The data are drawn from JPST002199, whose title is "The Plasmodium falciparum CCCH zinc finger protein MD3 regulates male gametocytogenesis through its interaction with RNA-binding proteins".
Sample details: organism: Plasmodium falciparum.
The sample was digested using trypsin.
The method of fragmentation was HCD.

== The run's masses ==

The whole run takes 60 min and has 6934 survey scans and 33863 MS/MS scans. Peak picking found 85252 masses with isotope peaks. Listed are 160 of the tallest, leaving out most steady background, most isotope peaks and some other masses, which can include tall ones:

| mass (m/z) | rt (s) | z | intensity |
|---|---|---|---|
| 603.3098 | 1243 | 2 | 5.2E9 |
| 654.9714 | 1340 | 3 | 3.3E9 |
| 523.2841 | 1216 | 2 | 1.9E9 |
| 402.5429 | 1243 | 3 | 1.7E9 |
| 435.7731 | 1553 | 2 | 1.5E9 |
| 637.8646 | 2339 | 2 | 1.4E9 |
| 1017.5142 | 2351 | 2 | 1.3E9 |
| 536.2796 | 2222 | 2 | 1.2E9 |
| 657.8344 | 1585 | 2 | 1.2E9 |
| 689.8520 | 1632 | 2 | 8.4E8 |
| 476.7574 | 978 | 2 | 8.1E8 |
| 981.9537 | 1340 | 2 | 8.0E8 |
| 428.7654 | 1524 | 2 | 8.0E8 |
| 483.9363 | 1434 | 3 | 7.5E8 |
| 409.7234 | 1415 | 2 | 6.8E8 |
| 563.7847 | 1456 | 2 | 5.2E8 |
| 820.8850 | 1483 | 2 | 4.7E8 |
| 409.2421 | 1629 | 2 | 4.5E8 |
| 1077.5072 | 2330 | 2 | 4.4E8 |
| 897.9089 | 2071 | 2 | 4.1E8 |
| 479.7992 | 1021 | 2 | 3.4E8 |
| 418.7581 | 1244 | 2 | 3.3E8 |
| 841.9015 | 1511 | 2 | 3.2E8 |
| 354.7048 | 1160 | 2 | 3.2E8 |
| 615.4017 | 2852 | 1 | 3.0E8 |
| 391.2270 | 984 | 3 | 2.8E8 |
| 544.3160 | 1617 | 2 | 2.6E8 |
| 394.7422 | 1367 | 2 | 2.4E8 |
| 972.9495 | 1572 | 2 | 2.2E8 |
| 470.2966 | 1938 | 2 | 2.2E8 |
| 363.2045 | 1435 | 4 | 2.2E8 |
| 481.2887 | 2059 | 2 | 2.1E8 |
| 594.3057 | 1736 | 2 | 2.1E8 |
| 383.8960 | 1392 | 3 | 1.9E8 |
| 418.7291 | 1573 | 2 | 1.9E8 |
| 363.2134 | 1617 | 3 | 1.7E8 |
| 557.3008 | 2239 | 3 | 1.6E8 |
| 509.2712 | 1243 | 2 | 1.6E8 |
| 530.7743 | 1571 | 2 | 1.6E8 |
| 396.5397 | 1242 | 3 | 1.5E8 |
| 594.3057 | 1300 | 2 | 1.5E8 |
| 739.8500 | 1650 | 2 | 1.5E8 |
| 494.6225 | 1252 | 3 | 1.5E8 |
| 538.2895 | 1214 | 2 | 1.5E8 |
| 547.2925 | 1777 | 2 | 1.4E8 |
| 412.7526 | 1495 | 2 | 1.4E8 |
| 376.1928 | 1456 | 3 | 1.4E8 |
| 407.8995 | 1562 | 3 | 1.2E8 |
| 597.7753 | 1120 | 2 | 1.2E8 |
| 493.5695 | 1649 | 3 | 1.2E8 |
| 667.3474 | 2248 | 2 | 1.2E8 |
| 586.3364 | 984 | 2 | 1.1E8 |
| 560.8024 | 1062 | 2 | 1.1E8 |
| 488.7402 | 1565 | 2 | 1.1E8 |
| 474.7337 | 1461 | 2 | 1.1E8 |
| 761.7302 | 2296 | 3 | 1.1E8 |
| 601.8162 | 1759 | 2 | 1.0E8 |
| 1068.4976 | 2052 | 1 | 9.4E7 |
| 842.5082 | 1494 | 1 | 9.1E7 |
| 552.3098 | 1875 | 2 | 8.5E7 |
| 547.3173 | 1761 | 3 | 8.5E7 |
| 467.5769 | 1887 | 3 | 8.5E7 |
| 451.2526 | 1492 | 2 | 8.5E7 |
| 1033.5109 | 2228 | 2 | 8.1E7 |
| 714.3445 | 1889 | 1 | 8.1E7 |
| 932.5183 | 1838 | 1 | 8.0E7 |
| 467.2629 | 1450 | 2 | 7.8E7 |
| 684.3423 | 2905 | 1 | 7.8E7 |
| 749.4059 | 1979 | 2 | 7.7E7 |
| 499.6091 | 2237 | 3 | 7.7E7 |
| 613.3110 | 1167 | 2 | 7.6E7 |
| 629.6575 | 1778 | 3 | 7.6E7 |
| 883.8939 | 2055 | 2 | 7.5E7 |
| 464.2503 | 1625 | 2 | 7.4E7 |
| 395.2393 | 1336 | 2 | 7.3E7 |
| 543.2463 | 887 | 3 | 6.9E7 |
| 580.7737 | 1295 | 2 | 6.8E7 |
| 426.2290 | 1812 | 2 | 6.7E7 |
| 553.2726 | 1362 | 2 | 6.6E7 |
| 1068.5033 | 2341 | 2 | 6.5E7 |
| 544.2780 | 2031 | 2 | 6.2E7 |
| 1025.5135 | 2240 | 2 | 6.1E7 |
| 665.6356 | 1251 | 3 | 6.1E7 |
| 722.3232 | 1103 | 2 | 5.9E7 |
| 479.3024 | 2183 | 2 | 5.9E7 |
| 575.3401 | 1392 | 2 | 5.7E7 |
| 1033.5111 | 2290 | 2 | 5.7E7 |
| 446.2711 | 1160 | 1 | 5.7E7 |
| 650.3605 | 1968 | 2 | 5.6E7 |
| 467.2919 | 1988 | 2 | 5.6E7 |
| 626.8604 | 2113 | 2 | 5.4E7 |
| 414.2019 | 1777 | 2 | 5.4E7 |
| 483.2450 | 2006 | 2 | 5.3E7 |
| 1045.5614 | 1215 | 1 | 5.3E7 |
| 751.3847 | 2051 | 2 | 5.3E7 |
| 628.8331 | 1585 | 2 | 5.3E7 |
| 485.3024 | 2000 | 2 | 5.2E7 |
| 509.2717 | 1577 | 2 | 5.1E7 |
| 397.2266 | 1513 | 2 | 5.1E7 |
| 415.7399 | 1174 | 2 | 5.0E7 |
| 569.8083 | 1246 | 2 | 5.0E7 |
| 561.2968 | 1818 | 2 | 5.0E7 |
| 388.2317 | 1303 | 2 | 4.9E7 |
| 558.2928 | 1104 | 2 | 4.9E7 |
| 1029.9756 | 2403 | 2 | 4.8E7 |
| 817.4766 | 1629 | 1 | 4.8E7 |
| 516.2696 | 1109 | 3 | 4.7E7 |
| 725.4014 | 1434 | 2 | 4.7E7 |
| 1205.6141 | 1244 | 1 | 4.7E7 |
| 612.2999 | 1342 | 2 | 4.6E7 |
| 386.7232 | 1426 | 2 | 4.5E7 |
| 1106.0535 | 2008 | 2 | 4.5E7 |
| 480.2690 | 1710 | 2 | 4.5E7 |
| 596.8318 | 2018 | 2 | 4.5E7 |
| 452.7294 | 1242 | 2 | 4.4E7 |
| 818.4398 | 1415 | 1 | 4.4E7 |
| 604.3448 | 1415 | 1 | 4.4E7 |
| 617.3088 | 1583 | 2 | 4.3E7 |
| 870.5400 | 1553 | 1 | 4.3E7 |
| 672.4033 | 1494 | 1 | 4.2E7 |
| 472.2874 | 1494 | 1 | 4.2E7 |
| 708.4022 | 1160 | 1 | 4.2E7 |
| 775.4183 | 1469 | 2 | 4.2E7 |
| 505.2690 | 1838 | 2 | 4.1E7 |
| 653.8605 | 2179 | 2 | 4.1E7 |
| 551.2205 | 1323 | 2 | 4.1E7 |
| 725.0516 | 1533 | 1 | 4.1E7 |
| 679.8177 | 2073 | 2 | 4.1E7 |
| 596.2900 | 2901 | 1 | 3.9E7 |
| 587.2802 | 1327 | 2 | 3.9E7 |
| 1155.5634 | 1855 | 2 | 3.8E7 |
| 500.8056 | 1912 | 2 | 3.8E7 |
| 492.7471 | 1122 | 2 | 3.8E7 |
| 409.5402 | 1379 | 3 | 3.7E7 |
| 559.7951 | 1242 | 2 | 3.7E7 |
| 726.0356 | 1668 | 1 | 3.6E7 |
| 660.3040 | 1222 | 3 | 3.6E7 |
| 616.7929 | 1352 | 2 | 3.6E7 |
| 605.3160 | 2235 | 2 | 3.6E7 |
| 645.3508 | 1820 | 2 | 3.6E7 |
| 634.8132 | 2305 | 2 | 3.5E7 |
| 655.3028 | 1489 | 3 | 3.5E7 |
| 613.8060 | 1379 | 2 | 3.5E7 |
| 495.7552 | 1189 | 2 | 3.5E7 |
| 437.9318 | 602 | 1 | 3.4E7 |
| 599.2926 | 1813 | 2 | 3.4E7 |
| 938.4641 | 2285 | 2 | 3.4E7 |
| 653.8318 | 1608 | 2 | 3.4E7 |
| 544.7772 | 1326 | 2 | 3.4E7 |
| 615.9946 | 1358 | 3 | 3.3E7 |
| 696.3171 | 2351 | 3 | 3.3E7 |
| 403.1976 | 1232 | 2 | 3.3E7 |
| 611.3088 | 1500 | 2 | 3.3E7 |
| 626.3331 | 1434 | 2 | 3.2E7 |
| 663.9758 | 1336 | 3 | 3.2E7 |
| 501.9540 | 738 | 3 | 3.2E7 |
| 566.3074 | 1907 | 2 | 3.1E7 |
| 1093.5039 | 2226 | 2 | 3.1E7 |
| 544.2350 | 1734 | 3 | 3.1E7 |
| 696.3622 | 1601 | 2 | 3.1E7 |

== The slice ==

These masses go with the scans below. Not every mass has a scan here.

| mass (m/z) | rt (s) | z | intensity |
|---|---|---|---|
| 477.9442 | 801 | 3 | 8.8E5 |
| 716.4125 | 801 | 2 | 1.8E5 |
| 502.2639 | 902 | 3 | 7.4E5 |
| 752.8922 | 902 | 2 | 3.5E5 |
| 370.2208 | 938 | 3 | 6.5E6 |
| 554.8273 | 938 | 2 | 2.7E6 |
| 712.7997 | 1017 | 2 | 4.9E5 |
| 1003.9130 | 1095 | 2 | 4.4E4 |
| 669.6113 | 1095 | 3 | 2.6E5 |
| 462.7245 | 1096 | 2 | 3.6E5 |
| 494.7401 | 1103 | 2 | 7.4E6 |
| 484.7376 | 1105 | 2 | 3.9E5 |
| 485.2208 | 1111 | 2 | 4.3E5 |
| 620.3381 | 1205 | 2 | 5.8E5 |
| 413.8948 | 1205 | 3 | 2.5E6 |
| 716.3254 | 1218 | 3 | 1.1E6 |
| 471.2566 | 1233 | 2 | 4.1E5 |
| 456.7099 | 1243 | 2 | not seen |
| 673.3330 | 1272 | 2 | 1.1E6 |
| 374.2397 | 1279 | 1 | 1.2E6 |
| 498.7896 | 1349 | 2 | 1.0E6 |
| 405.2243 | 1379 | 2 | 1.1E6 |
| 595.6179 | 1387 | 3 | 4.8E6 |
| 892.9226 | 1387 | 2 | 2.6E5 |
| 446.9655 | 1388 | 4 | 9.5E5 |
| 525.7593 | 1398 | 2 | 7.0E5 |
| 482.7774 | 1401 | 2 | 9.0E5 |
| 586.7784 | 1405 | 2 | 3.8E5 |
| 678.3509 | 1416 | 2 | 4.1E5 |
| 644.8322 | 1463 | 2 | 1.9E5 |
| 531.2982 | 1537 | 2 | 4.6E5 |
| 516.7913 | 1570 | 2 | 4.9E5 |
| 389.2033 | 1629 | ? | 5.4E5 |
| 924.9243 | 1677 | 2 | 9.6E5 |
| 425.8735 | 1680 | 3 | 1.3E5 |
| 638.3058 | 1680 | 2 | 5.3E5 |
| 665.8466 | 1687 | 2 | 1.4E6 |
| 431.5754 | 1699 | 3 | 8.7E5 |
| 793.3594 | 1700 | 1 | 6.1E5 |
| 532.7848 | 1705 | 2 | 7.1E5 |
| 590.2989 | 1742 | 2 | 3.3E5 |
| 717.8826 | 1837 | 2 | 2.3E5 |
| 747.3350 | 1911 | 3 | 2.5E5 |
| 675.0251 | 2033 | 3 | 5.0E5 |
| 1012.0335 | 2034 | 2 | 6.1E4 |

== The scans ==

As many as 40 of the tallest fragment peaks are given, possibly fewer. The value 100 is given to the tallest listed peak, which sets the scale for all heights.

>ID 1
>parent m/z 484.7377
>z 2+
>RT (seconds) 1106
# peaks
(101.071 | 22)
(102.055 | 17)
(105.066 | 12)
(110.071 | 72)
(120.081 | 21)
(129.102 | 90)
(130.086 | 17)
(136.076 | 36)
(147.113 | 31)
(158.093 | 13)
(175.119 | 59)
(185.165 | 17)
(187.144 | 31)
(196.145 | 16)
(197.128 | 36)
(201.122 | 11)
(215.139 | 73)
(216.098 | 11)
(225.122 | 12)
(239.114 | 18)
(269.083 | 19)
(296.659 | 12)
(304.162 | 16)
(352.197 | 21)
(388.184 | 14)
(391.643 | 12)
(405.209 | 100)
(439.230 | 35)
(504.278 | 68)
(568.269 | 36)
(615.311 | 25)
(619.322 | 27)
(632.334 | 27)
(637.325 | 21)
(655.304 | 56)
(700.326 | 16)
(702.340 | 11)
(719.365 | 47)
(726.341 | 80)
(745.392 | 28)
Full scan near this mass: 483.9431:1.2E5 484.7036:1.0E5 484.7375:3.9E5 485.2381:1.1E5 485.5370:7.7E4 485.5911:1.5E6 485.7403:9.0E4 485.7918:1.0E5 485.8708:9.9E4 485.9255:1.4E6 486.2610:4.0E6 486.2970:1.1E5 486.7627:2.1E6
Fragment assignments: y1 = 175.119; y2 = 304.162; y3 = 405.209; y4 = 568.269; y5 = 655.304; y6 = 726.341; y1-NH3 = 158.093; y3-NH3 = 388.184; b2-H2O = 225.122; a1 = 102.055; a2 = 215.139; imm Y = 136.076
Proposed peptide: ELASYTER (confidence 99%)
Probable co-eluting peptide: ITHSPTVSQVTER, 3+, precursor 485.59. Ions: b3 = 352.197; b4 = 439.230; y4 = 504.278; y5 = 632.334; y6 = 719.365

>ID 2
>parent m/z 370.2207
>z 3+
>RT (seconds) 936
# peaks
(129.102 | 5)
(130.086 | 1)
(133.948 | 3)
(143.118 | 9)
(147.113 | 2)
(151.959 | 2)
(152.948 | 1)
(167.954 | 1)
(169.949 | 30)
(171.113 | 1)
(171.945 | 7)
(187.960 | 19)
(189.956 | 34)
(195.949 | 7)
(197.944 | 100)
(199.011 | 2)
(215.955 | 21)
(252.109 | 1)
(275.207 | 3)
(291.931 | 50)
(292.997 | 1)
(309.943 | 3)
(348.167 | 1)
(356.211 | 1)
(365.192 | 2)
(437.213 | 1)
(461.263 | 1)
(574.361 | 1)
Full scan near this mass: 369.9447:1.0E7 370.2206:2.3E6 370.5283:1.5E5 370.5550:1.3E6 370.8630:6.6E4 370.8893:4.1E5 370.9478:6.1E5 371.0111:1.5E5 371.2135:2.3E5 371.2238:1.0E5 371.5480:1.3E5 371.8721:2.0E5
Fragment assignments: y1 = 147.113; y2 = 275.207; y5 = 574.361; y6^2 = 356.211; b2 = 171.113; y1-H2O = 129.102; y1-NH3 = 130.086; a2 = 143.118
Proposed peptide: AVINHLADKK (confidence 90%)

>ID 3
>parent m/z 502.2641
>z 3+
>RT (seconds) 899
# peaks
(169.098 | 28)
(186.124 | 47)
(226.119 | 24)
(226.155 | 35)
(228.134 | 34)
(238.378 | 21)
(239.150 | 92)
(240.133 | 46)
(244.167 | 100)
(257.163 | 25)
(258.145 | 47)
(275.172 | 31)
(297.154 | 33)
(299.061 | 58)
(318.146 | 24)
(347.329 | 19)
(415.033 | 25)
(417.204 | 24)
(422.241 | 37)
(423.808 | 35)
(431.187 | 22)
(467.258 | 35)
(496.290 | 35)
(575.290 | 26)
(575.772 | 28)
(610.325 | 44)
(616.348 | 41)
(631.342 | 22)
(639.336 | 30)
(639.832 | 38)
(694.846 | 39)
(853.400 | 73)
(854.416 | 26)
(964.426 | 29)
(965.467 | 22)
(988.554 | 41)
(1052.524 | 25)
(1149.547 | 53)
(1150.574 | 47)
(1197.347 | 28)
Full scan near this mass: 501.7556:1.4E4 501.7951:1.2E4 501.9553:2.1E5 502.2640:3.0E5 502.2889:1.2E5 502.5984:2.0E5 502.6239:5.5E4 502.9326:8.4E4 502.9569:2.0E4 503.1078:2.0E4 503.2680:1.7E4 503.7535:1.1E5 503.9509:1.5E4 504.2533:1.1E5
Fragment assignments: y2 = 275.172; y3 = 422.241; y5 = 610.325; y8 = 853.400; y11 = 1149.547; y11^2 = 575.290; y12^2 = 639.336; b2 = 228.134; y2-H2O = 257.163; y2-NH3 = 258.145; y5-NH3^2 = 297.154; y9-NH3 = 964.426; y13-NH3^2 = 694.846; b10-NH3 = 965.467; y12^2 iso1 = 639.832
Proposed peptide: VQKPAQGGESTFQK (confidence 90%)

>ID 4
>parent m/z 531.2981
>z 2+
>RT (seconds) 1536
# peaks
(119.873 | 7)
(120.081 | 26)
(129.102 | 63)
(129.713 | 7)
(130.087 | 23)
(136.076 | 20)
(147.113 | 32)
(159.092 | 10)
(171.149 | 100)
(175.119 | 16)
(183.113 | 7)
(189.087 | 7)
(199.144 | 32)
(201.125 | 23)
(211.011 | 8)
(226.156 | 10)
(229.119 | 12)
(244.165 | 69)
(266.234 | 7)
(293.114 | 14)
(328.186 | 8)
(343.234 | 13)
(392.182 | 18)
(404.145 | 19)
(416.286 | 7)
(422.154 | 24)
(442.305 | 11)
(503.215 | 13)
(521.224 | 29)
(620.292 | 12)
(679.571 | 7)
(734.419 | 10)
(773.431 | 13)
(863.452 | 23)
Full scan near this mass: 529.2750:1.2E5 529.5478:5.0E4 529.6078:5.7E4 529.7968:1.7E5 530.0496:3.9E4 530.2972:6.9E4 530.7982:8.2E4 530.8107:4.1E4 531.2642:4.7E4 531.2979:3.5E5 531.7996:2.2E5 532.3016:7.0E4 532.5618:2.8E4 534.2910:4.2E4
Fragment assignments: y1 = 147.113; y2 = 244.165; y3 = 343.234; y4 = 442.305; y7 = 863.452; b2 = 199.144; b3 = 328.186; b5 = 620.292; y1-H2O = 129.102; y1-NH3 = 130.087; y2-H2O = 226.156; a2 = 171.149; int. VE-CO = 201.125; int. VE = 229.119; int. EY = 293.114; int. VEY = 392.182; int. EYE-H2O = 404.145; int. EYE = 422.154; int. VEYE = 521.224; imm Y = 136.076
Proposed peptide: VVEYEVVPK (confidence 99%)

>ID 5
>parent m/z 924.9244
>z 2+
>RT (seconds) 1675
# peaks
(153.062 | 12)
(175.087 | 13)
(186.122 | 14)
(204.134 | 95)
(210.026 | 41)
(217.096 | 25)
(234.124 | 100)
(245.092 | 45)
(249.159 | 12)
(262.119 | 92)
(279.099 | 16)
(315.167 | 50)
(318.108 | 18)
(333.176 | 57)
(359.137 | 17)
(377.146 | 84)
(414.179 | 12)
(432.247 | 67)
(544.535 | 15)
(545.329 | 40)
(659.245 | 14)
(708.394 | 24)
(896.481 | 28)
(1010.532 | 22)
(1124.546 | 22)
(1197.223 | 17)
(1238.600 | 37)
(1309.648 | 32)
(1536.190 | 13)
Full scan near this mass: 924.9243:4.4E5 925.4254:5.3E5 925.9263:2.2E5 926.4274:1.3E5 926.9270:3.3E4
Fragment assignments: y2 = 204.134; y3 = 333.176; y4 = 432.247; y5 = 545.329; y6 = 708.394; y8 = 896.481; y10 = 1124.546; y11 = 1238.600; y12 = 1309.648; b2 = 262.119; b3 = 377.146; y2-H2O = 186.122; y3-H2O = 315.167; b2-NH3 = 245.092; b3-H2O = 359.137; a2 = 234.124; int. DY = 279.099
Proposed peptide: NFDYANNNSTYIVEGK (confidence 99%)

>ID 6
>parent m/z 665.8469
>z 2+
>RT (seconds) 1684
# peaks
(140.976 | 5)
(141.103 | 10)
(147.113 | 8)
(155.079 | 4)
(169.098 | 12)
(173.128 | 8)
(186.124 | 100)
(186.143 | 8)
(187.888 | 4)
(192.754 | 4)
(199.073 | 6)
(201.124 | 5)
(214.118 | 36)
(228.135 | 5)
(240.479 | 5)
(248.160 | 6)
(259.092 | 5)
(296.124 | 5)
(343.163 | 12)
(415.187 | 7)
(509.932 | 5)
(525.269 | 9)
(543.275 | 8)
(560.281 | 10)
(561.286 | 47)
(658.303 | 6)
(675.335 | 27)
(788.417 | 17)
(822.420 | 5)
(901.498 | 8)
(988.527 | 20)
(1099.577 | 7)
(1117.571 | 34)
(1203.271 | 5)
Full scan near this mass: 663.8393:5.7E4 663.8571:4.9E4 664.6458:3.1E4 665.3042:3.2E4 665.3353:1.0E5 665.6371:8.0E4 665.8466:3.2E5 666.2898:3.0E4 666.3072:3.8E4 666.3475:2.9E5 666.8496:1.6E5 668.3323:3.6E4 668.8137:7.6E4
Fragment assignments: y1 = 147.113; y2 = 248.160; y5 = 561.286; y6 = 675.335; y7 = 788.417; y8 = 901.498; y9 = 988.527; y10 = 1117.571; b2 = 214.118; b3 = 343.163; b5 = 543.275; y6-NH3 = 658.303; y10-H2O = 1099.577; b5-H2O = 525.269; a2 = 186.124; int. SL-CO = 173.128; int. SL = 201.124; int. IN = 228.135
Proposed peptide: NVESLINPSETK (confidence 99%)

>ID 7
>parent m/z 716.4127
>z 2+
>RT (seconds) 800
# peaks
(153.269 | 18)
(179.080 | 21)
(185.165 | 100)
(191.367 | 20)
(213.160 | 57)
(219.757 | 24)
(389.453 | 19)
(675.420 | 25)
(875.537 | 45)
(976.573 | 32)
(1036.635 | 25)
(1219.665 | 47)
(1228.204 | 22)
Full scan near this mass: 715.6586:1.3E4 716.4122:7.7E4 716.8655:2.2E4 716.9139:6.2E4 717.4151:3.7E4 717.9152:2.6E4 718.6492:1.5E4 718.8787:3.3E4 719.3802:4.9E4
Fragment assignments: y6 = 675.420; y8 = 875.537; y9 = 976.573; y11 = 1219.665; b2 = 213.160; a2 = 185.165
Proposed peptide: VIENTTVGTNKKK (confidence 90%)

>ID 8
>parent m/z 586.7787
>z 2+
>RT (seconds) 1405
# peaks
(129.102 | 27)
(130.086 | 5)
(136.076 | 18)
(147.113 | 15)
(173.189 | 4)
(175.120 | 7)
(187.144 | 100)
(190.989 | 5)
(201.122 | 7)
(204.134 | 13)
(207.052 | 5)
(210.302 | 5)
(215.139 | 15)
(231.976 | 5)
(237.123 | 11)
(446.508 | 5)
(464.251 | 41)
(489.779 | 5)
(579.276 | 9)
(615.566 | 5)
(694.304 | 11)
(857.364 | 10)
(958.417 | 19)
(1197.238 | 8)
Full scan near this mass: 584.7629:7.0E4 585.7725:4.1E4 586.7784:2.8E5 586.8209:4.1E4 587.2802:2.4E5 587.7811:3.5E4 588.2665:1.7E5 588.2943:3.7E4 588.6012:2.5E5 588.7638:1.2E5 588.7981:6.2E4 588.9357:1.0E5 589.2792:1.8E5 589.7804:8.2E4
Fragment assignments: y1 = 147.113; y2 = 204.134; y4 = 464.251; y5 = 579.276; y6 = 694.304; y7 = 857.364; y8 = 958.417; b2 = 215.139; y1-H2O = 129.102; y1-NH3 = 130.086; a2 = 187.144; imm Y = 136.076
Proposed peptide: TLTYDDPYGK (confidence 99%)

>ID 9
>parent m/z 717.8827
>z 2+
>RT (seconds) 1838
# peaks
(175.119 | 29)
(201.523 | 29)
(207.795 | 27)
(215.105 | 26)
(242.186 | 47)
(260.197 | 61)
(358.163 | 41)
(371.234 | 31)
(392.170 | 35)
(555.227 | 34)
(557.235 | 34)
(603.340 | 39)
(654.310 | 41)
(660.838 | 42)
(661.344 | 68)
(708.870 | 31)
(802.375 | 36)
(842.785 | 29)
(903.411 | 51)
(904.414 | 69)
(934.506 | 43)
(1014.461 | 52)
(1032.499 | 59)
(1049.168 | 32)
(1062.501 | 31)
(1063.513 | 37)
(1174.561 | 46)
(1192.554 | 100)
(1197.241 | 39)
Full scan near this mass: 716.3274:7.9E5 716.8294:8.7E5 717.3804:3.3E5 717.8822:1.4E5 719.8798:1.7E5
Fragment assignments: y2 = 260.197; y5 = 603.340; y8 = 934.506; y10 = 1192.554; y11^2 = 660.838; b2 = 242.186; b3 = 371.234; b10 = 1174.561; prec-NH3^2 = 708.870; y11^2 iso1 = 661.344
Proposed peptide: IKEETMVDDIIK as its M+1 isotope (confidence 99%)

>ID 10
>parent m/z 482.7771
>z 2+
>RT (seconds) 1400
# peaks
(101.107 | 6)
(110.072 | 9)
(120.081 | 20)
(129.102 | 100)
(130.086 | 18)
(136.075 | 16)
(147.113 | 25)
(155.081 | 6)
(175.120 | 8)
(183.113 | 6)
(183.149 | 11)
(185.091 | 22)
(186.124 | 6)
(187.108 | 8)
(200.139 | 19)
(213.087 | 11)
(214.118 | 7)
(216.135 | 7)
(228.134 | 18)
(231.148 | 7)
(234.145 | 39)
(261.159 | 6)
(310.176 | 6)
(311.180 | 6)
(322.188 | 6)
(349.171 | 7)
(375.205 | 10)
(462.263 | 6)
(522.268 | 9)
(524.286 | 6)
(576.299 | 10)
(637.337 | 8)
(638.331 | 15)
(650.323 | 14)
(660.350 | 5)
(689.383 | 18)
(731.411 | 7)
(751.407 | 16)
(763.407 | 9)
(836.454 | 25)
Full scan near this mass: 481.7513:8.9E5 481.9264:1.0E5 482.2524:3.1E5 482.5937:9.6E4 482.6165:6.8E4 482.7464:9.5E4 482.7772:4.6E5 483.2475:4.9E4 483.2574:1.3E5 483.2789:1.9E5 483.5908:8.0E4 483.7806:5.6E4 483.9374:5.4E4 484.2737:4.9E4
Fragment assignments: y1 = 147.113; y2 = 234.145; y3 = 349.171; y5 = 576.299; y6 = 689.383; y7 = 836.454; b6 = 731.411; y1-H2O = 129.102; y1-NH3 = 130.086; y2-H2O = 216.135; a1 = 101.107; int. FLN = 375.205; imm F = 120.081
Proposed peptide: KFLNIDSK (confidence 99%)

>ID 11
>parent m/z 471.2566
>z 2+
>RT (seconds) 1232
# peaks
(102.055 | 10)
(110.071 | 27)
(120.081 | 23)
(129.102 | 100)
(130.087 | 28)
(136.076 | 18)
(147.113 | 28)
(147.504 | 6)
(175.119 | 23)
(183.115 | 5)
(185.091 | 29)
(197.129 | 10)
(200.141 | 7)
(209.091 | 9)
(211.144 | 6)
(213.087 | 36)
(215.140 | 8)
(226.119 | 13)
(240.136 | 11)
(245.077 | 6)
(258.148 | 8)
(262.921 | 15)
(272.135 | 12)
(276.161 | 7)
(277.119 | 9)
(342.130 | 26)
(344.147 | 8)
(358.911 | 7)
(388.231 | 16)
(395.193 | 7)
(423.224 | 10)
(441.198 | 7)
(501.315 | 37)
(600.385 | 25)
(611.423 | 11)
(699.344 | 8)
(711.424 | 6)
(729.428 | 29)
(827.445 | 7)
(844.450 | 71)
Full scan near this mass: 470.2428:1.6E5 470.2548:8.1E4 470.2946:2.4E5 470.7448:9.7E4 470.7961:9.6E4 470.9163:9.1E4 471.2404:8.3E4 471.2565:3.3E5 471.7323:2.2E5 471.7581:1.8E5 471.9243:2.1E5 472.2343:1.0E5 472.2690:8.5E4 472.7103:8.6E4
Fragment assignments: y1 = 175.119; y3 = 388.231; y4 = 501.315; y5 = 600.385; y6 = 729.428; y7 = 844.450; b2 = 213.087; b3 = 342.130; b4 = 441.198; y2-NH3 = 272.135; a2 = 185.091; int. DE = 245.077; int. DEV = 344.147; imm E = 102.055
Proposed peptide: PDEVLVNR (confidence 99%)

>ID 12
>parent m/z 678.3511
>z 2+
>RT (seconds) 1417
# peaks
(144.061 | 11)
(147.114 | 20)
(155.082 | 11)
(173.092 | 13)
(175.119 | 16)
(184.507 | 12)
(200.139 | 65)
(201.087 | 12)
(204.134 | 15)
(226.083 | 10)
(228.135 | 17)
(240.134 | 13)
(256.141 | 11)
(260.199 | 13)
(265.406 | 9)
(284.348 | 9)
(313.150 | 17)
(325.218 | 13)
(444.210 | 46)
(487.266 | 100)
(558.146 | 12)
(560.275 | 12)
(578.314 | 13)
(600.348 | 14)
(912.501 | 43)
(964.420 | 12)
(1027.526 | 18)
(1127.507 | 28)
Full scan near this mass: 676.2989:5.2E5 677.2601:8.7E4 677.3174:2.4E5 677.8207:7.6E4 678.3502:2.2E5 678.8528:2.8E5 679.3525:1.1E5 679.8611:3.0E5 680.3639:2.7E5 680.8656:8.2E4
Fragment assignments: y1 = 147.114; y2 = 204.134; y4 = 487.266; y5 = 600.348; y8 = 912.501; y9 = 1027.526; y10^2 = 578.314; b2 = 201.087; b4 = 444.210; a2 = 173.092; int. PSQ = 313.150
Proposed peptide: AEKDPSQIPWGK (confidence 99%)

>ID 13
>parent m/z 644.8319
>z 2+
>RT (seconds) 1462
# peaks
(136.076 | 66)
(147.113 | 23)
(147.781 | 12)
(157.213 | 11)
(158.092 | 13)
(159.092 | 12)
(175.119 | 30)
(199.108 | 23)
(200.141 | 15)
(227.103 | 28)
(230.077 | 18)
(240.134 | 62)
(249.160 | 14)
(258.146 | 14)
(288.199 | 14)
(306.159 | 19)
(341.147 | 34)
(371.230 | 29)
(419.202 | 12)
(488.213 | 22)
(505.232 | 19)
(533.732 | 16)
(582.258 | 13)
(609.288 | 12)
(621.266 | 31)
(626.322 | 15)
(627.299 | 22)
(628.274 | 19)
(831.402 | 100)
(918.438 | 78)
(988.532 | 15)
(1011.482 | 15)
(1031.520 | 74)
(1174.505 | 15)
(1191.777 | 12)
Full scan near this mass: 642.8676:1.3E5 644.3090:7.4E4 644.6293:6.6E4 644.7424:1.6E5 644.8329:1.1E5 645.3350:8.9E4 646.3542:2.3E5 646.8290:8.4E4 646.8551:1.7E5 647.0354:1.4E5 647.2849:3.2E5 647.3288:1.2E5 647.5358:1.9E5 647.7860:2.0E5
Fragment assignments: y1 = 175.119; y2 = 306.159; y5 = 621.266; y7 = 831.402; y8 = 918.438; y9 = 1031.520; b2 = 258.146; b3 = 371.230; y1-NH3 = 158.092; b2-H2O = 240.134
Proposed peptide: EKLSPLGEEMR (confidence 99%)

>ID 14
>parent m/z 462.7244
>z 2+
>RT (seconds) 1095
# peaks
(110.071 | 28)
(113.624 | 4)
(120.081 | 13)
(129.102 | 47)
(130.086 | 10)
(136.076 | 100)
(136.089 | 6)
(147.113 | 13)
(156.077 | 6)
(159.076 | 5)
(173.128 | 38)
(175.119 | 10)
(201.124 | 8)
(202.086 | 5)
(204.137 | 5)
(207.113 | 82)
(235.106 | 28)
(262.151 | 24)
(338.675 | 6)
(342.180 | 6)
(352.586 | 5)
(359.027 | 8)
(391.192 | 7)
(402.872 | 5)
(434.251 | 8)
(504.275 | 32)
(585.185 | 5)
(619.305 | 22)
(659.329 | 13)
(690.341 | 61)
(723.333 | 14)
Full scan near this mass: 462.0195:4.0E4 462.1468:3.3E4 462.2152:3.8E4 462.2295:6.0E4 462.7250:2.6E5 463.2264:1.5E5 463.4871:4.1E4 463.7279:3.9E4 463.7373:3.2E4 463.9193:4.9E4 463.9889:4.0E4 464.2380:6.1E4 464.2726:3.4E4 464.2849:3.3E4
Fragment assignments: y1 = 175.119; y2 = 262.151; y3 = 391.192; y4 = 504.275; y5 = 619.305; y6 = 690.341; b2 = 235.106; a2 = 207.113; imm Y = 136.076
Proposed peptide: AYADIESR (confidence 99%)

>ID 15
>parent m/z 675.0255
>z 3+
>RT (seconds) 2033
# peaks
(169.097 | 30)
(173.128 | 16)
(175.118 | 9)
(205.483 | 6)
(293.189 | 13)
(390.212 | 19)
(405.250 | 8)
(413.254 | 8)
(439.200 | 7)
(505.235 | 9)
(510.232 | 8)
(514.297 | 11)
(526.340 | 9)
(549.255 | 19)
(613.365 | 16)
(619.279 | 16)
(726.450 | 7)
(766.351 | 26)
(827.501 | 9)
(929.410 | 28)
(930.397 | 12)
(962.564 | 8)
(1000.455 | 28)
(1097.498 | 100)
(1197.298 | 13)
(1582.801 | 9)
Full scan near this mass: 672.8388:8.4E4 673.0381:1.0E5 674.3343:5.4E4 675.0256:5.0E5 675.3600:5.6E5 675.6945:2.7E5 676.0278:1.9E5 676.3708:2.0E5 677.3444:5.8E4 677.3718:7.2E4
Fragment assignments: y1 = 175.118; y3 = 390.212; y4 = 505.235; y5 = 619.279; y6 = 766.351; y7 = 929.410; y8 = 1000.455; y9 = 1097.498; y9^2 = 549.255; b5 = 514.297; b6 = 613.365; b7 = 726.450; b8 = 827.501; b8-H2O^2 = 405.250; a2 = 173.128; int. PA = 169.097
Proposed peptide: SIKNAVITVPAYFNDSQR (confidence 99%)

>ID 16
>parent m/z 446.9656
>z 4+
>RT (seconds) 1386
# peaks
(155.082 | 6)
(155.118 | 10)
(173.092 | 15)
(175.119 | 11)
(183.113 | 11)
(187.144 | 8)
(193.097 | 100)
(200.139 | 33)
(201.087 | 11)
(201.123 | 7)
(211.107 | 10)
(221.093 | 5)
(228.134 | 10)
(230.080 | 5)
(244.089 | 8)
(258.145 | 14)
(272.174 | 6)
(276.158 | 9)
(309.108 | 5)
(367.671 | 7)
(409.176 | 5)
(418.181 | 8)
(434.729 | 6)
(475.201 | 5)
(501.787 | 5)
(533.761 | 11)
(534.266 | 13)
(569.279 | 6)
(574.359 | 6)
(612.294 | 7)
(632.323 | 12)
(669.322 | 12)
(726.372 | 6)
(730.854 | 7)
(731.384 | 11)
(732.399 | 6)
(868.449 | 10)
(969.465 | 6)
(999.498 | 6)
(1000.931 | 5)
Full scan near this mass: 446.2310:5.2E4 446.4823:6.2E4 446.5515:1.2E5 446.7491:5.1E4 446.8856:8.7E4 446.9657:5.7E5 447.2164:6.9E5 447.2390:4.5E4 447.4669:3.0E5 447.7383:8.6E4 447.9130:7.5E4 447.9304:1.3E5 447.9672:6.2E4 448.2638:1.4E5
Fragment assignments: y2 = 276.158; y5 = 632.323; y6 = 731.384; y7 = 868.449; y7^2 = 434.729; y8 = 999.498; y10^2 = 612.294; y11^2 = 669.322; b2 = 221.093; y2-H2O = 258.145; a2 = 193.097; int. NL-CO = 200.139; int. NL = 228.134
Proposed peptide: GYNLNSHMHVENIEK (confidence 99%)

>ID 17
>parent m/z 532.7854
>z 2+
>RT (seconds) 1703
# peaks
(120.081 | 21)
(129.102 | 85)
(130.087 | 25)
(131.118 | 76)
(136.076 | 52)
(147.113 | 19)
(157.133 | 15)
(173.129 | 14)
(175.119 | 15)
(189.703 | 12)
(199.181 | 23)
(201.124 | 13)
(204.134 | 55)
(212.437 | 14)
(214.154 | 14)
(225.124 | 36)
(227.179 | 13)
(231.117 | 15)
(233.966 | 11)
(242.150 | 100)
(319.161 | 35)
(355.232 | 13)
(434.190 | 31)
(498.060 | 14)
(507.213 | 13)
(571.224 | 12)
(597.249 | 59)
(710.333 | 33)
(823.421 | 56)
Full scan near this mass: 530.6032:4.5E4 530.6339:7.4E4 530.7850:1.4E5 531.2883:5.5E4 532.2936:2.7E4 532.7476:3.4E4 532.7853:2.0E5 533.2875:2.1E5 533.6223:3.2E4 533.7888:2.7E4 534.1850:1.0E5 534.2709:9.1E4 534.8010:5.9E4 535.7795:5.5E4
Fragment assignments: y1 = 147.113; y2 = 204.134; y3 = 319.161; y4 = 434.190; y5 = 597.249; y6 = 710.333; y7 = 823.421; b2 = 242.150; b3 = 355.232; y1-H2O = 129.102; y1-NH3 = 130.087; b2-NH3 = 225.124; a2 = 214.154; int. LYDD = 507.213; imm Y = 136.076
Proposed peptide: LQILYDDGK (confidence 99%)

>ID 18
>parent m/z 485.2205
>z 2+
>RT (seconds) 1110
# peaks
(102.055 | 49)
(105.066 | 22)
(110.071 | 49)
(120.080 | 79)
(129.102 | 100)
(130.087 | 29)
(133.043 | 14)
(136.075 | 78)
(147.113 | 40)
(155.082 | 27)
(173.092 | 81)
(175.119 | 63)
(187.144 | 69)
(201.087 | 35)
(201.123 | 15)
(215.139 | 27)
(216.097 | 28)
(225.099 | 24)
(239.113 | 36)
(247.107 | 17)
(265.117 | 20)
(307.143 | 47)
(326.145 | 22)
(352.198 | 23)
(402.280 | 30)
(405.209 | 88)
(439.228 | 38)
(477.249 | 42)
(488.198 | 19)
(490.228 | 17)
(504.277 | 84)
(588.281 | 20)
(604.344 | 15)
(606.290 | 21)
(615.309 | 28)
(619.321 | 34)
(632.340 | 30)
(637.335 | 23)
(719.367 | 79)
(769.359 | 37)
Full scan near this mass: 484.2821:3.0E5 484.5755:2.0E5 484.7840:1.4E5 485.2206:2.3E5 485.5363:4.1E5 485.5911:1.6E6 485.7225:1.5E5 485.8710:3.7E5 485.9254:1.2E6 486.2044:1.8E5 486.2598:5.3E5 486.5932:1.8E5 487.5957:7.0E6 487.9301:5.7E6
Fragment assignments: y1 = 147.113; y2 = 307.143; y4 = 477.249; y5 = 606.290; y6 = 769.359; b2 = 201.087; y1-H2O = 129.102; y1-NH3 = 130.087; y5-H2O = 588.281; a2 = 173.092; imm E = 102.055; imm C(cam) = 133.043; imm Y = 136.075
Proposed peptide: AEYEGLC[+57.0215]K (confidence 99%)
Probable co-eluting peptide: ITHSPTVSQVTER, 3+, precursor 485.59. Ions: y1 = 175.119; b2 = 215.139; b3 = 352.198; y3 = 405.209; b4 = 439.228; y4 = 504.277; y5 = 632.340; y6 = 719.367

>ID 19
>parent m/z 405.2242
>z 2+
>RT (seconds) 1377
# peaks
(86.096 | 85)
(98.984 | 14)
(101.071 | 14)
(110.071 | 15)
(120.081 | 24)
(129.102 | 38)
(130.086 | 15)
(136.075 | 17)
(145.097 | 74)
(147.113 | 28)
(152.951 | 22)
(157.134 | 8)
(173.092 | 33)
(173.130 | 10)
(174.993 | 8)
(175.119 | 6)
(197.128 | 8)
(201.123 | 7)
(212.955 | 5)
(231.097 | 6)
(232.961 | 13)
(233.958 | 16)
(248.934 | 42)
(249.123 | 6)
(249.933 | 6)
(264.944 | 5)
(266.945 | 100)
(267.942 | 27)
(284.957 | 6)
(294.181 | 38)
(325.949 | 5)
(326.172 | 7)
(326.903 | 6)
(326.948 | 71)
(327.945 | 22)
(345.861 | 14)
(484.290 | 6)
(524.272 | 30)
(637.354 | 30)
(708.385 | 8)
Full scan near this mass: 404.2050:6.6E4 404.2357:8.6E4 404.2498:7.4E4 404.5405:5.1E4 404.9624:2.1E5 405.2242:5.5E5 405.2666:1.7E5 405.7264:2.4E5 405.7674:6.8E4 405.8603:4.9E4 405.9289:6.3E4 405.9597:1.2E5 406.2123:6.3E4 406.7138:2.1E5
Fragment assignments: y1 = 147.113; y2 = 294.181; y4 = 524.272; y5 = 637.354; b2 = 173.092; y1-H2O = 129.102; y1-NH3 = 130.086; a2 = 145.097; int. TE = 231.097; imm L/I = 86.096; imm F = 120.081
Proposed peptide: TAITEFK (confidence 98%)

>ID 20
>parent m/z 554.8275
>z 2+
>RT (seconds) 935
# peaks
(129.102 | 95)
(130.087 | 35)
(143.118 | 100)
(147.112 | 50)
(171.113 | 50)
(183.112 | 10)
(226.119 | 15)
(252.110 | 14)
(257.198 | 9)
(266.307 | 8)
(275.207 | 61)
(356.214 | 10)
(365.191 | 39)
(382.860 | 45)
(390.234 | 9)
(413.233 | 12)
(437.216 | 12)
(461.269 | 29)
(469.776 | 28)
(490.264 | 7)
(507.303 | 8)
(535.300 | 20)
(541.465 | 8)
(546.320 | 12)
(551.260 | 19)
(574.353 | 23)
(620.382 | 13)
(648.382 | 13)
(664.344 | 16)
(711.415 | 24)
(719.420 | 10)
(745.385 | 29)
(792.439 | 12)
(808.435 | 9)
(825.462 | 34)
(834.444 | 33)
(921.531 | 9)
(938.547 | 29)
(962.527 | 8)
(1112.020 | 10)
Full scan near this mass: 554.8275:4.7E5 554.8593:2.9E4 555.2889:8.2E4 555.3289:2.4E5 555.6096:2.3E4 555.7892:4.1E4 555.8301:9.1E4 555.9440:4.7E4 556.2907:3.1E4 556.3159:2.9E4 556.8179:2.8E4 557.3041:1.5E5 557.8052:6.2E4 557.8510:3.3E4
The same neutral mass as scan 2, in a different charge state and at about the same time. Shared peaks include scan 2's b2, y1, y2, y5 and y6^2.
Fragment assignments: y1 = 147.112; y2 = 275.207; y3 = 390.234; y4 = 461.269; y5 = 574.353; y6 = 711.415; y6^2 = 356.214; y7 = 825.462; y7^2 = 413.233; y8 = 938.547; y8^2 = 469.776; b2 = 171.113; b5 = 535.300; b6 = 648.382; b7 = 719.420; b8 = 834.444; b9 = 962.527; y1-H2O = 129.102; y1-NH3 = 130.087; y2-H2O = 257.198; y7-NH3 = 808.435; a2 = 143.118; a5 = 507.303; a6 = 620.382; prec-NH3^2 = 546.320; int. NH = 252.110; int. INH = 365.191; int. HLAD = 437.216
Proposed peptide: AVINHLADKK (confidence 99%)

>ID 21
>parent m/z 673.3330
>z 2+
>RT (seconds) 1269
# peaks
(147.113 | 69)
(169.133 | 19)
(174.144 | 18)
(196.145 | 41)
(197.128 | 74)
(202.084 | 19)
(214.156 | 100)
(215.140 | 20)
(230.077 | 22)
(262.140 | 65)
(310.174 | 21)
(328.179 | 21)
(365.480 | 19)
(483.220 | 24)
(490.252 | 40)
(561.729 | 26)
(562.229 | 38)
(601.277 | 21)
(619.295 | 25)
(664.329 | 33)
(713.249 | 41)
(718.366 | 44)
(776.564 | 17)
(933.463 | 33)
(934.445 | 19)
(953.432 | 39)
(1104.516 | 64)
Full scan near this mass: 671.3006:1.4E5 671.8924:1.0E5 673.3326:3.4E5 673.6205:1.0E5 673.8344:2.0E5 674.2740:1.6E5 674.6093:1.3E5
Fragment assignments: y1 = 147.113; y2 = 262.140; y4 = 490.252; y5 = 619.295; y6 = 718.366; y8 = 933.463; y10 = 1104.516; b5-NH3 = 483.220; b9-H2O = 953.432; a2 = 214.156; prec-H2O^2 = 664.329; int. NS = 202.084
Proposed peptide: QIGNSQVEDIDK (confidence 99%)

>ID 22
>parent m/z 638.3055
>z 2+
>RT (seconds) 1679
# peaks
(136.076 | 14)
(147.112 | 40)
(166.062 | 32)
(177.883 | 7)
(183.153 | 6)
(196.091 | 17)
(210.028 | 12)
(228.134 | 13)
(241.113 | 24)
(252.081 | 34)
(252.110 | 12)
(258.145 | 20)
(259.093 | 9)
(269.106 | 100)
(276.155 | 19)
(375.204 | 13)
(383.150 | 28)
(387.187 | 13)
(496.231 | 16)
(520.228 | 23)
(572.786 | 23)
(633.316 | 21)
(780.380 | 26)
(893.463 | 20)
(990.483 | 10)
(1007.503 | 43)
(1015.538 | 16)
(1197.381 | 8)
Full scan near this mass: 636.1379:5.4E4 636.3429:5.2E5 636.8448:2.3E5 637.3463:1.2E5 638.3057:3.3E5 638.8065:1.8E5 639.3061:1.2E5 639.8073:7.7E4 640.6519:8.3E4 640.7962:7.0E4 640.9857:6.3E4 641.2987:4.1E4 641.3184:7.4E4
Fragment assignments: y1 = 147.112; y2 = 276.155; y4 = 520.228; y5 = 633.316; y6 = 780.380; y7 = 893.463; y8 = 1007.503; y9^2 = 572.786; b2 = 269.106; b3 = 383.150; b4 = 496.231; y2-H2O = 258.145; y3-H2O = 387.187; y8-NH3 = 990.483; a2 = 241.113; int. NL = 228.134; int. HN = 252.110; int. EE = 259.093; int. NLF = 375.204
Proposed peptide: MHNLFLDEEK (confidence 99%)

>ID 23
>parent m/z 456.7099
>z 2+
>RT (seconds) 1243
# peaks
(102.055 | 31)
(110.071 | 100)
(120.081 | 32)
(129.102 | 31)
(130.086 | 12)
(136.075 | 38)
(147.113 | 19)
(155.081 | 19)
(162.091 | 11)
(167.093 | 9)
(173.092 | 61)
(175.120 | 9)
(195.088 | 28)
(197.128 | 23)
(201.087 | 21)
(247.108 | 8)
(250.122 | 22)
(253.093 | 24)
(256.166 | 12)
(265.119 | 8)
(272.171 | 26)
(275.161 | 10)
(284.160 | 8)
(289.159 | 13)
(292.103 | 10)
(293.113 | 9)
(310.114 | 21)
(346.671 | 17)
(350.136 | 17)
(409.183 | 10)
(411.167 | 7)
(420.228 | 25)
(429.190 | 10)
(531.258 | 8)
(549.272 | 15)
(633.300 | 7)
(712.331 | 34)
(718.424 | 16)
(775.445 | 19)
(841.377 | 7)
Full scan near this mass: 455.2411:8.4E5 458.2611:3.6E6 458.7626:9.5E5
Against scan 18, the neutral mass is about 57.02 Da lighter. Shared peaks include scan 18's b2 and y1. Moved by the same mass: scan 18's y2 to 250.122, y4 to 420.228, y5 to 549.272, y6 to 712.331.
Fragment assignments: y1 = 147.113; y2 = 250.122; y4 = 420.228; y5 = 549.272; y6 = 712.331; y7 = 841.377; b2 = 201.087; y1-H2O = 129.102; y1-NH3 = 130.086; y5-H2O = 531.258; a2 = 173.092; int. YEG = 350.136; imm E = 102.055; imm Y = 136.075
Proposed peptide: AEYEGLCK (confidence 99%)

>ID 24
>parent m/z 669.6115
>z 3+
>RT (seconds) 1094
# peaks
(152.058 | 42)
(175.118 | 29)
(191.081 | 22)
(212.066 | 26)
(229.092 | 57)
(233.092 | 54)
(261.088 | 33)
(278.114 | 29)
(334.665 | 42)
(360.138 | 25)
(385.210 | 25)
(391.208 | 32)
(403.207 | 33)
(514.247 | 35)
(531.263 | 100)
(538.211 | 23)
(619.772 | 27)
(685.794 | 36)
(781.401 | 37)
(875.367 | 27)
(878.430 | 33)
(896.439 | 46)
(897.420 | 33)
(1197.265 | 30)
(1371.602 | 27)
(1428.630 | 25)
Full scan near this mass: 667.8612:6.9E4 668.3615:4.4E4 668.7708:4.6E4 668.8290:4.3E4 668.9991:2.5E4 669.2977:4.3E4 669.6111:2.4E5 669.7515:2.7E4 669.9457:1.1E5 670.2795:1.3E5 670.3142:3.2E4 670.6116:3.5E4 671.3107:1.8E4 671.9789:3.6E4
Fragment assignments: y1 = 175.118; y3 = 403.207; y4 = 531.263; y5^2 = 334.665; y6 = 781.401; y6^2 = 391.208; y7 = 896.439; y8^2 = 514.247; y11^2 = 685.794; b2 = 278.114; y7-H2O = 878.430; y10-NH3^2 = 619.772; b2-NH3 = 261.088; int. NN = 229.092
Proposed peptide: YNNNMDNNMDIHQNNR (confidence 99%)

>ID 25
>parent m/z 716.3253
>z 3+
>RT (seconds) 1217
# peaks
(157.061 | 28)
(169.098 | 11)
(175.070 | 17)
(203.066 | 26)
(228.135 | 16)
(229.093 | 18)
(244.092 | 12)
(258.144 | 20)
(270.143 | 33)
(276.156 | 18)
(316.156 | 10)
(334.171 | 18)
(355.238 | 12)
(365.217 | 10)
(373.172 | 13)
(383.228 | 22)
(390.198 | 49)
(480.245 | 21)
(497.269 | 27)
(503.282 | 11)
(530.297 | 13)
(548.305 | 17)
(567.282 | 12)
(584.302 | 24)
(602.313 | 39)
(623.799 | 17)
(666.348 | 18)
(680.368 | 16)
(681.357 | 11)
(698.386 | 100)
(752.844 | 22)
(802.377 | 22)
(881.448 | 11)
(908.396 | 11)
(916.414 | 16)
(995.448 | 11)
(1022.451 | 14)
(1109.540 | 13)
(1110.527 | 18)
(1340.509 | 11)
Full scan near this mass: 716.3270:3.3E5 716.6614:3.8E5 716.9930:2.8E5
Fragment assignments: y2 = 276.156; y3 = 390.198; y4 = 503.282; y5 = 666.348; y7 = 881.448; y9 = 1109.540; y10^2 = 623.799; y12^2 = 752.844; y13^2 = 802.377; y15^2 = 916.414; b2 = 203.066; b3 = 316.156; y2-H2O = 258.144; y3-NH3 = 373.172; a2 = 175.070
Proposed peptide: SDLNNVEEHNNSQYINEK (confidence 99%)

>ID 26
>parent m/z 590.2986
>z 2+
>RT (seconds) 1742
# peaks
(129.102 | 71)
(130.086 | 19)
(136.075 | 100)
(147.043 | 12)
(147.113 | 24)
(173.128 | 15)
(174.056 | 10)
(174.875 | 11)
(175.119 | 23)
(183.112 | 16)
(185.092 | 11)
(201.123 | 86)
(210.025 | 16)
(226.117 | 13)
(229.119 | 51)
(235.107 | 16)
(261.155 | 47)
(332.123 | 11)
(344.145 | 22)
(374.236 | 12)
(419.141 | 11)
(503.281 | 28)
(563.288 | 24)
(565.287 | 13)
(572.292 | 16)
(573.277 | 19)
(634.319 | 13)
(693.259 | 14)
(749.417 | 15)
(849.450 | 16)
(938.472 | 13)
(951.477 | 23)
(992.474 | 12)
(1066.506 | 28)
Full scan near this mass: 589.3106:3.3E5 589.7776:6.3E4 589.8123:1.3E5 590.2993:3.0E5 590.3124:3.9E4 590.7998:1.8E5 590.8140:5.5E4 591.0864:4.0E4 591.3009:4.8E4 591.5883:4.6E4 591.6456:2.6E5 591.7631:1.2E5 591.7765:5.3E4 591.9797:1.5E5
Fragment assignments: y1 = 147.113; y2 = 261.155; y3 = 374.236; y4 = 503.281; y6 = 749.417; y8 = 951.477; y9 = 1066.506; b2 = 229.119; b3 = 344.145; y1-H2O = 129.102; y1-NH3 = 130.086; a2 = 201.123; int. SF = 235.107
Proposed peptide: IDDSFVEINK (confidence 99%)

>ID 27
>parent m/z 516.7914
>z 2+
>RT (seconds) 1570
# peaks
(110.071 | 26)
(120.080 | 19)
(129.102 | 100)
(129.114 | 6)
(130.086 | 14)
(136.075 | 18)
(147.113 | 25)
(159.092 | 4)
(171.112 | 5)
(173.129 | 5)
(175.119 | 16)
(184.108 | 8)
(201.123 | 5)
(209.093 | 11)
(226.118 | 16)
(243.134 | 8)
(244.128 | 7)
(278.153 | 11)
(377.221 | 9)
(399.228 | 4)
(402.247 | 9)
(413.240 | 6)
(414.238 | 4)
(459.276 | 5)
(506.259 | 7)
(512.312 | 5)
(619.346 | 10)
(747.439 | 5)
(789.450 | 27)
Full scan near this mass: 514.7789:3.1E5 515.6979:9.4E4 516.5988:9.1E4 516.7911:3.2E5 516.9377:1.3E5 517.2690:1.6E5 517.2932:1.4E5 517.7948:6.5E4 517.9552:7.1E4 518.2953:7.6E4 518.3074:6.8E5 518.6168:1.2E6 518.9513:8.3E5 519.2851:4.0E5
Fragment assignments: y1 = 147.113; y2 = 278.153; y3 = 377.221; y4 = 506.259; y5 = 619.346; y7 = 789.450; y8^2 = 459.276; b2 = 244.128; b4 = 414.238; y1-H2O = 129.102; y1-NH3 = 130.086; b2-H2O = 226.118; int. GIIE = 413.240
Proposed peptide: DKGIIEVMK (confidence 99%)

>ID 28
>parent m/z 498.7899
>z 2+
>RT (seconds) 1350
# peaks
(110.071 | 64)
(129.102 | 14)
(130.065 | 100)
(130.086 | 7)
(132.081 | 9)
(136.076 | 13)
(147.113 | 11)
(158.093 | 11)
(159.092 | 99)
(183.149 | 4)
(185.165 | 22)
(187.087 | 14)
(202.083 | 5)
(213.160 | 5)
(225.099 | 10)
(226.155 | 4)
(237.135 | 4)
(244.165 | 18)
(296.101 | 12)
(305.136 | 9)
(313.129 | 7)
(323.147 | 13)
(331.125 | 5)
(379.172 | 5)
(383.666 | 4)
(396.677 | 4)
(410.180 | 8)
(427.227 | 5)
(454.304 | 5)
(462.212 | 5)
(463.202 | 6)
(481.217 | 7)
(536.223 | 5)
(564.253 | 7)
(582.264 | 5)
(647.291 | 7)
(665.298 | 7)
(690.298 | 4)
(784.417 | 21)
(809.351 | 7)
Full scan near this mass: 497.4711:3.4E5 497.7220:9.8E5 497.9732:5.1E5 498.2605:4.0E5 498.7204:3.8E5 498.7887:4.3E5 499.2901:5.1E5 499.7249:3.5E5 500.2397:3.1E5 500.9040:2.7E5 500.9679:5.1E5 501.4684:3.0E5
Fragment assignments: y1 = 147.113; y2 = 244.165; y4 = 454.304; y7 = 784.417; b2 = 213.160; y1-H2O = 129.102; y1-NH3 = 130.086; y2-H2O = 226.155; a2 = 185.165
Proposed peptide: VLSNEPIPK (confidence 99%)

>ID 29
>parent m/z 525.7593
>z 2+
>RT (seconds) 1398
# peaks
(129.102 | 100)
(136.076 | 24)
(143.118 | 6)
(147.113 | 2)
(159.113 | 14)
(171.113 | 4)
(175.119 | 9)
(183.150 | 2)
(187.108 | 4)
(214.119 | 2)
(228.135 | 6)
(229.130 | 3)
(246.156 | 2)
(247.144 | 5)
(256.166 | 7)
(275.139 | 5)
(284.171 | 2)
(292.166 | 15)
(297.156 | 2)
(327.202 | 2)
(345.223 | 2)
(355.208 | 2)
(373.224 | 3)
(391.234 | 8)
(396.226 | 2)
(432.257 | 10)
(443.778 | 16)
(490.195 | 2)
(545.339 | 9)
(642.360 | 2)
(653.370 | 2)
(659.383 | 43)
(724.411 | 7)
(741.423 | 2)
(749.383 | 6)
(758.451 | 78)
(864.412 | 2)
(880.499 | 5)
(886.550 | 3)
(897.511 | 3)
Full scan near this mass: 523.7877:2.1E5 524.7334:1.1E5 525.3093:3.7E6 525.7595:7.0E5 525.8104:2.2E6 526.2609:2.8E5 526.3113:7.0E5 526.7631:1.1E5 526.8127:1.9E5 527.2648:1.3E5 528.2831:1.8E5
Fragment assignments: y1 = 147.113; y6 = 749.383; y7 = 864.412; b2 = 187.108; y1-H2O = 129.102; a2 = 159.113; imm Y = 136.076
Proposed peptide: SVDPYNDLK (confidence 90%)
Probable co-eluting peptide: YKVNLSVAR, 2+, precursor 525.31. Ions: y1 = 175.119; y2 = 246.156; b2 = 292.166; y3 = 345.223; b3 = 391.234; y4 = 432.257; y5 = 545.339; y6 = 659.383; y7 = 758.451; y8 = 886.550

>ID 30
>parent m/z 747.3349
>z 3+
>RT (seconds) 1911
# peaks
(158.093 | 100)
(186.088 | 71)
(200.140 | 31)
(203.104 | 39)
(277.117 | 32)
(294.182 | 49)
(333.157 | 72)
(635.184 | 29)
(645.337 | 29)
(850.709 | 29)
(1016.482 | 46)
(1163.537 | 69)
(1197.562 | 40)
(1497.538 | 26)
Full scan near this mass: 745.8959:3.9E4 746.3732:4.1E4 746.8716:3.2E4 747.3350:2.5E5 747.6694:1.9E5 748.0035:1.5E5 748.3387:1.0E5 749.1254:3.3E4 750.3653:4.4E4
Fragment assignments: y2 = 294.182; y5 = 645.337; y8 = 1016.482; b2 = 186.088; b3 = 333.157; a2 = 158.093; int. FE = 277.117
Proposed peptide: NAFETEDGNVFEQNHDVFK (confidence 90%)

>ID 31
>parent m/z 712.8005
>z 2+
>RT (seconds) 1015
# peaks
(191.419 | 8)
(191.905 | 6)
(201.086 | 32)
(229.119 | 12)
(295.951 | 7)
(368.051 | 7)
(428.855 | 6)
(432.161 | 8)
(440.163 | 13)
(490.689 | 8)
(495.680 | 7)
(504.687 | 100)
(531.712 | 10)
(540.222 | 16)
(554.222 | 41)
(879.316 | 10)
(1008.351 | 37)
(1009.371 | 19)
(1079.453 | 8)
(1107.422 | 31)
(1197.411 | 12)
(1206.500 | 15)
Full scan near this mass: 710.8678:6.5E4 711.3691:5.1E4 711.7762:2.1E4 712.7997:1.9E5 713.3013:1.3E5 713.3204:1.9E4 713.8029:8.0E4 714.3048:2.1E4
Fragment assignments: b8 = 879.316; b8^2 = 440.163; b9 = 1008.351; b9^2 = 504.687; b10 = 1107.422; b10^2 = 554.222; b11 = 1206.500; y2-H2O = 201.086; b9-H2O^2 = 495.680; int. EV = 229.119
Proposed peptide: SGSHDHEEEVVEA (confidence 75%)

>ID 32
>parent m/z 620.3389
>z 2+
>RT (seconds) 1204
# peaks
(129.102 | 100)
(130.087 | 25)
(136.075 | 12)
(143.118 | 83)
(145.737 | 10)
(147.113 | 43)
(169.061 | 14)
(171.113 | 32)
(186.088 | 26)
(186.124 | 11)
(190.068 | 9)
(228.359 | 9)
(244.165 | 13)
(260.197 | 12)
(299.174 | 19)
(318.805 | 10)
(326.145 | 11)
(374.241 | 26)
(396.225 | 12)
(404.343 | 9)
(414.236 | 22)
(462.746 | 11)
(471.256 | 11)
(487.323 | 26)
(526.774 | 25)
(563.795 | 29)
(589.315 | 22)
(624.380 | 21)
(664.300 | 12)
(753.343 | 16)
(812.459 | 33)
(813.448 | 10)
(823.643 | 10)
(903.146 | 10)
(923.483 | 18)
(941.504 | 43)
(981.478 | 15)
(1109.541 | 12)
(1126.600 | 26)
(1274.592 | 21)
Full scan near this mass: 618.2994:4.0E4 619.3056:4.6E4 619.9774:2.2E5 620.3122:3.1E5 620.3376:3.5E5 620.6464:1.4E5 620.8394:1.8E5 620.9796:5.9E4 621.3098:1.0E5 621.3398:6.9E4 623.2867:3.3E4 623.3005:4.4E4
Fragment assignments: y1 = 147.113; y2 = 260.197; y3 = 374.241; y4 = 487.323; y5 = 624.380; y7 = 812.459; y8 = 941.504; y8^2 = 471.256; y10 = 1126.600; y10^2 = 563.795; b2 = 171.113; b3 = 299.174; b7 = 753.343; y1-H2O = 129.102; y1-NH3 = 130.087; y8-H2O = 923.483; y8-NH3^2 = 462.746; y9-NH3^2 = 526.774; y10-NH3 = 1109.541; a2 = 143.118; int. GQ = 186.088; int. STH = 326.145
Proposed peptide: IGQESTHINIK (confidence 99%)

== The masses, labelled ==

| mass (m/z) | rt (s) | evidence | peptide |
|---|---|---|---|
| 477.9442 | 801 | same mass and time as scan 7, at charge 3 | VIENTTVGTNKKK |
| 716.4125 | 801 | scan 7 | VIENTTVGTNKKK |
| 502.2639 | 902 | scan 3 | VQKPAQGGESTFQK |
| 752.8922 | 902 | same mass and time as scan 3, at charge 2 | VQKPAQGGESTFQK |
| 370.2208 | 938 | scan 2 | AVINHLADKK |
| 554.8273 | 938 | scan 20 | AVINHLADKK |
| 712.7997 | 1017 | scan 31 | SGSHDHEEEVVEA (uncertain) |
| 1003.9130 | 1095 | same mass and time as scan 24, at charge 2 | YNNNMDNNMDIHQNNR |
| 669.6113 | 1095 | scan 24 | YNNNMDNNMDIHQNNR |
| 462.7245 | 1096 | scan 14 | AYADIESR |
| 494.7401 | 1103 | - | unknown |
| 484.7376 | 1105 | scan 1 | ELASYTER |
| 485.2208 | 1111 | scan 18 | AEYEGLC[+57.0215]K |
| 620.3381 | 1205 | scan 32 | IGQESTHINIK |
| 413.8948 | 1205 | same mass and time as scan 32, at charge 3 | IGQESTHINIK |
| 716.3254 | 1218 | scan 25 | SDLNNVEEHNNSQYINEK |
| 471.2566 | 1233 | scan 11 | PDEVLVNR |
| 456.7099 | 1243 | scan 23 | AEYEGLCK |
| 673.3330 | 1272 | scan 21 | QIGNSQVEDIDK |
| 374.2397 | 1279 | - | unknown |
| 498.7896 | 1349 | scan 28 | VLSNEPIPK |
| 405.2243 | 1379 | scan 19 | TAITEFK |
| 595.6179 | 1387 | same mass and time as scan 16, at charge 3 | GYNLNSHMHVENIEK |
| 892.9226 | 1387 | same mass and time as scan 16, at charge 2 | GYNLNSHMHVENIEK |
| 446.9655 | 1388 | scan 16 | GYNLNSHMHVENIEK |
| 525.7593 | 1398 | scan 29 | SVDPYNDLK |
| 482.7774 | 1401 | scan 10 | KFLNIDSK |
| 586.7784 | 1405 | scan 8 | TLTYDDPYGK |
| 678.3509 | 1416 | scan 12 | AEKDPSQIPWGK |
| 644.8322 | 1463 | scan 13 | EKLSPLGEEMR |
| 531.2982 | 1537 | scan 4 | VVEYEVVPK |
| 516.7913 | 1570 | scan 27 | DKGIIEVMK |
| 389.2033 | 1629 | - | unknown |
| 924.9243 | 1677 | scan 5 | NFDYANNNSTYIVEGK |
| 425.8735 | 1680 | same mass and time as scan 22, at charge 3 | MHNLFLDEEK |
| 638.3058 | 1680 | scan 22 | MHNLFLDEEK |
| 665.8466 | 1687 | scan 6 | NVESLINPSETK |
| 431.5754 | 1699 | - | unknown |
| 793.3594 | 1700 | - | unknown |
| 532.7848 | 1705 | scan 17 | LQILYDDGK |
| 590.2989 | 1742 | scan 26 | IDDSFVEINK |
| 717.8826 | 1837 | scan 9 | IKEETMVDDIIK as its M+1 isotope |
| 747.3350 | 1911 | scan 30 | NAFETEDGNVFEQNHDVFK |
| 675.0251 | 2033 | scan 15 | SIKNAVITVPAYFNDSQR |
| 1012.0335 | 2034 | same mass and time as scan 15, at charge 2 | SIKNAVITVPAYFNDSQR |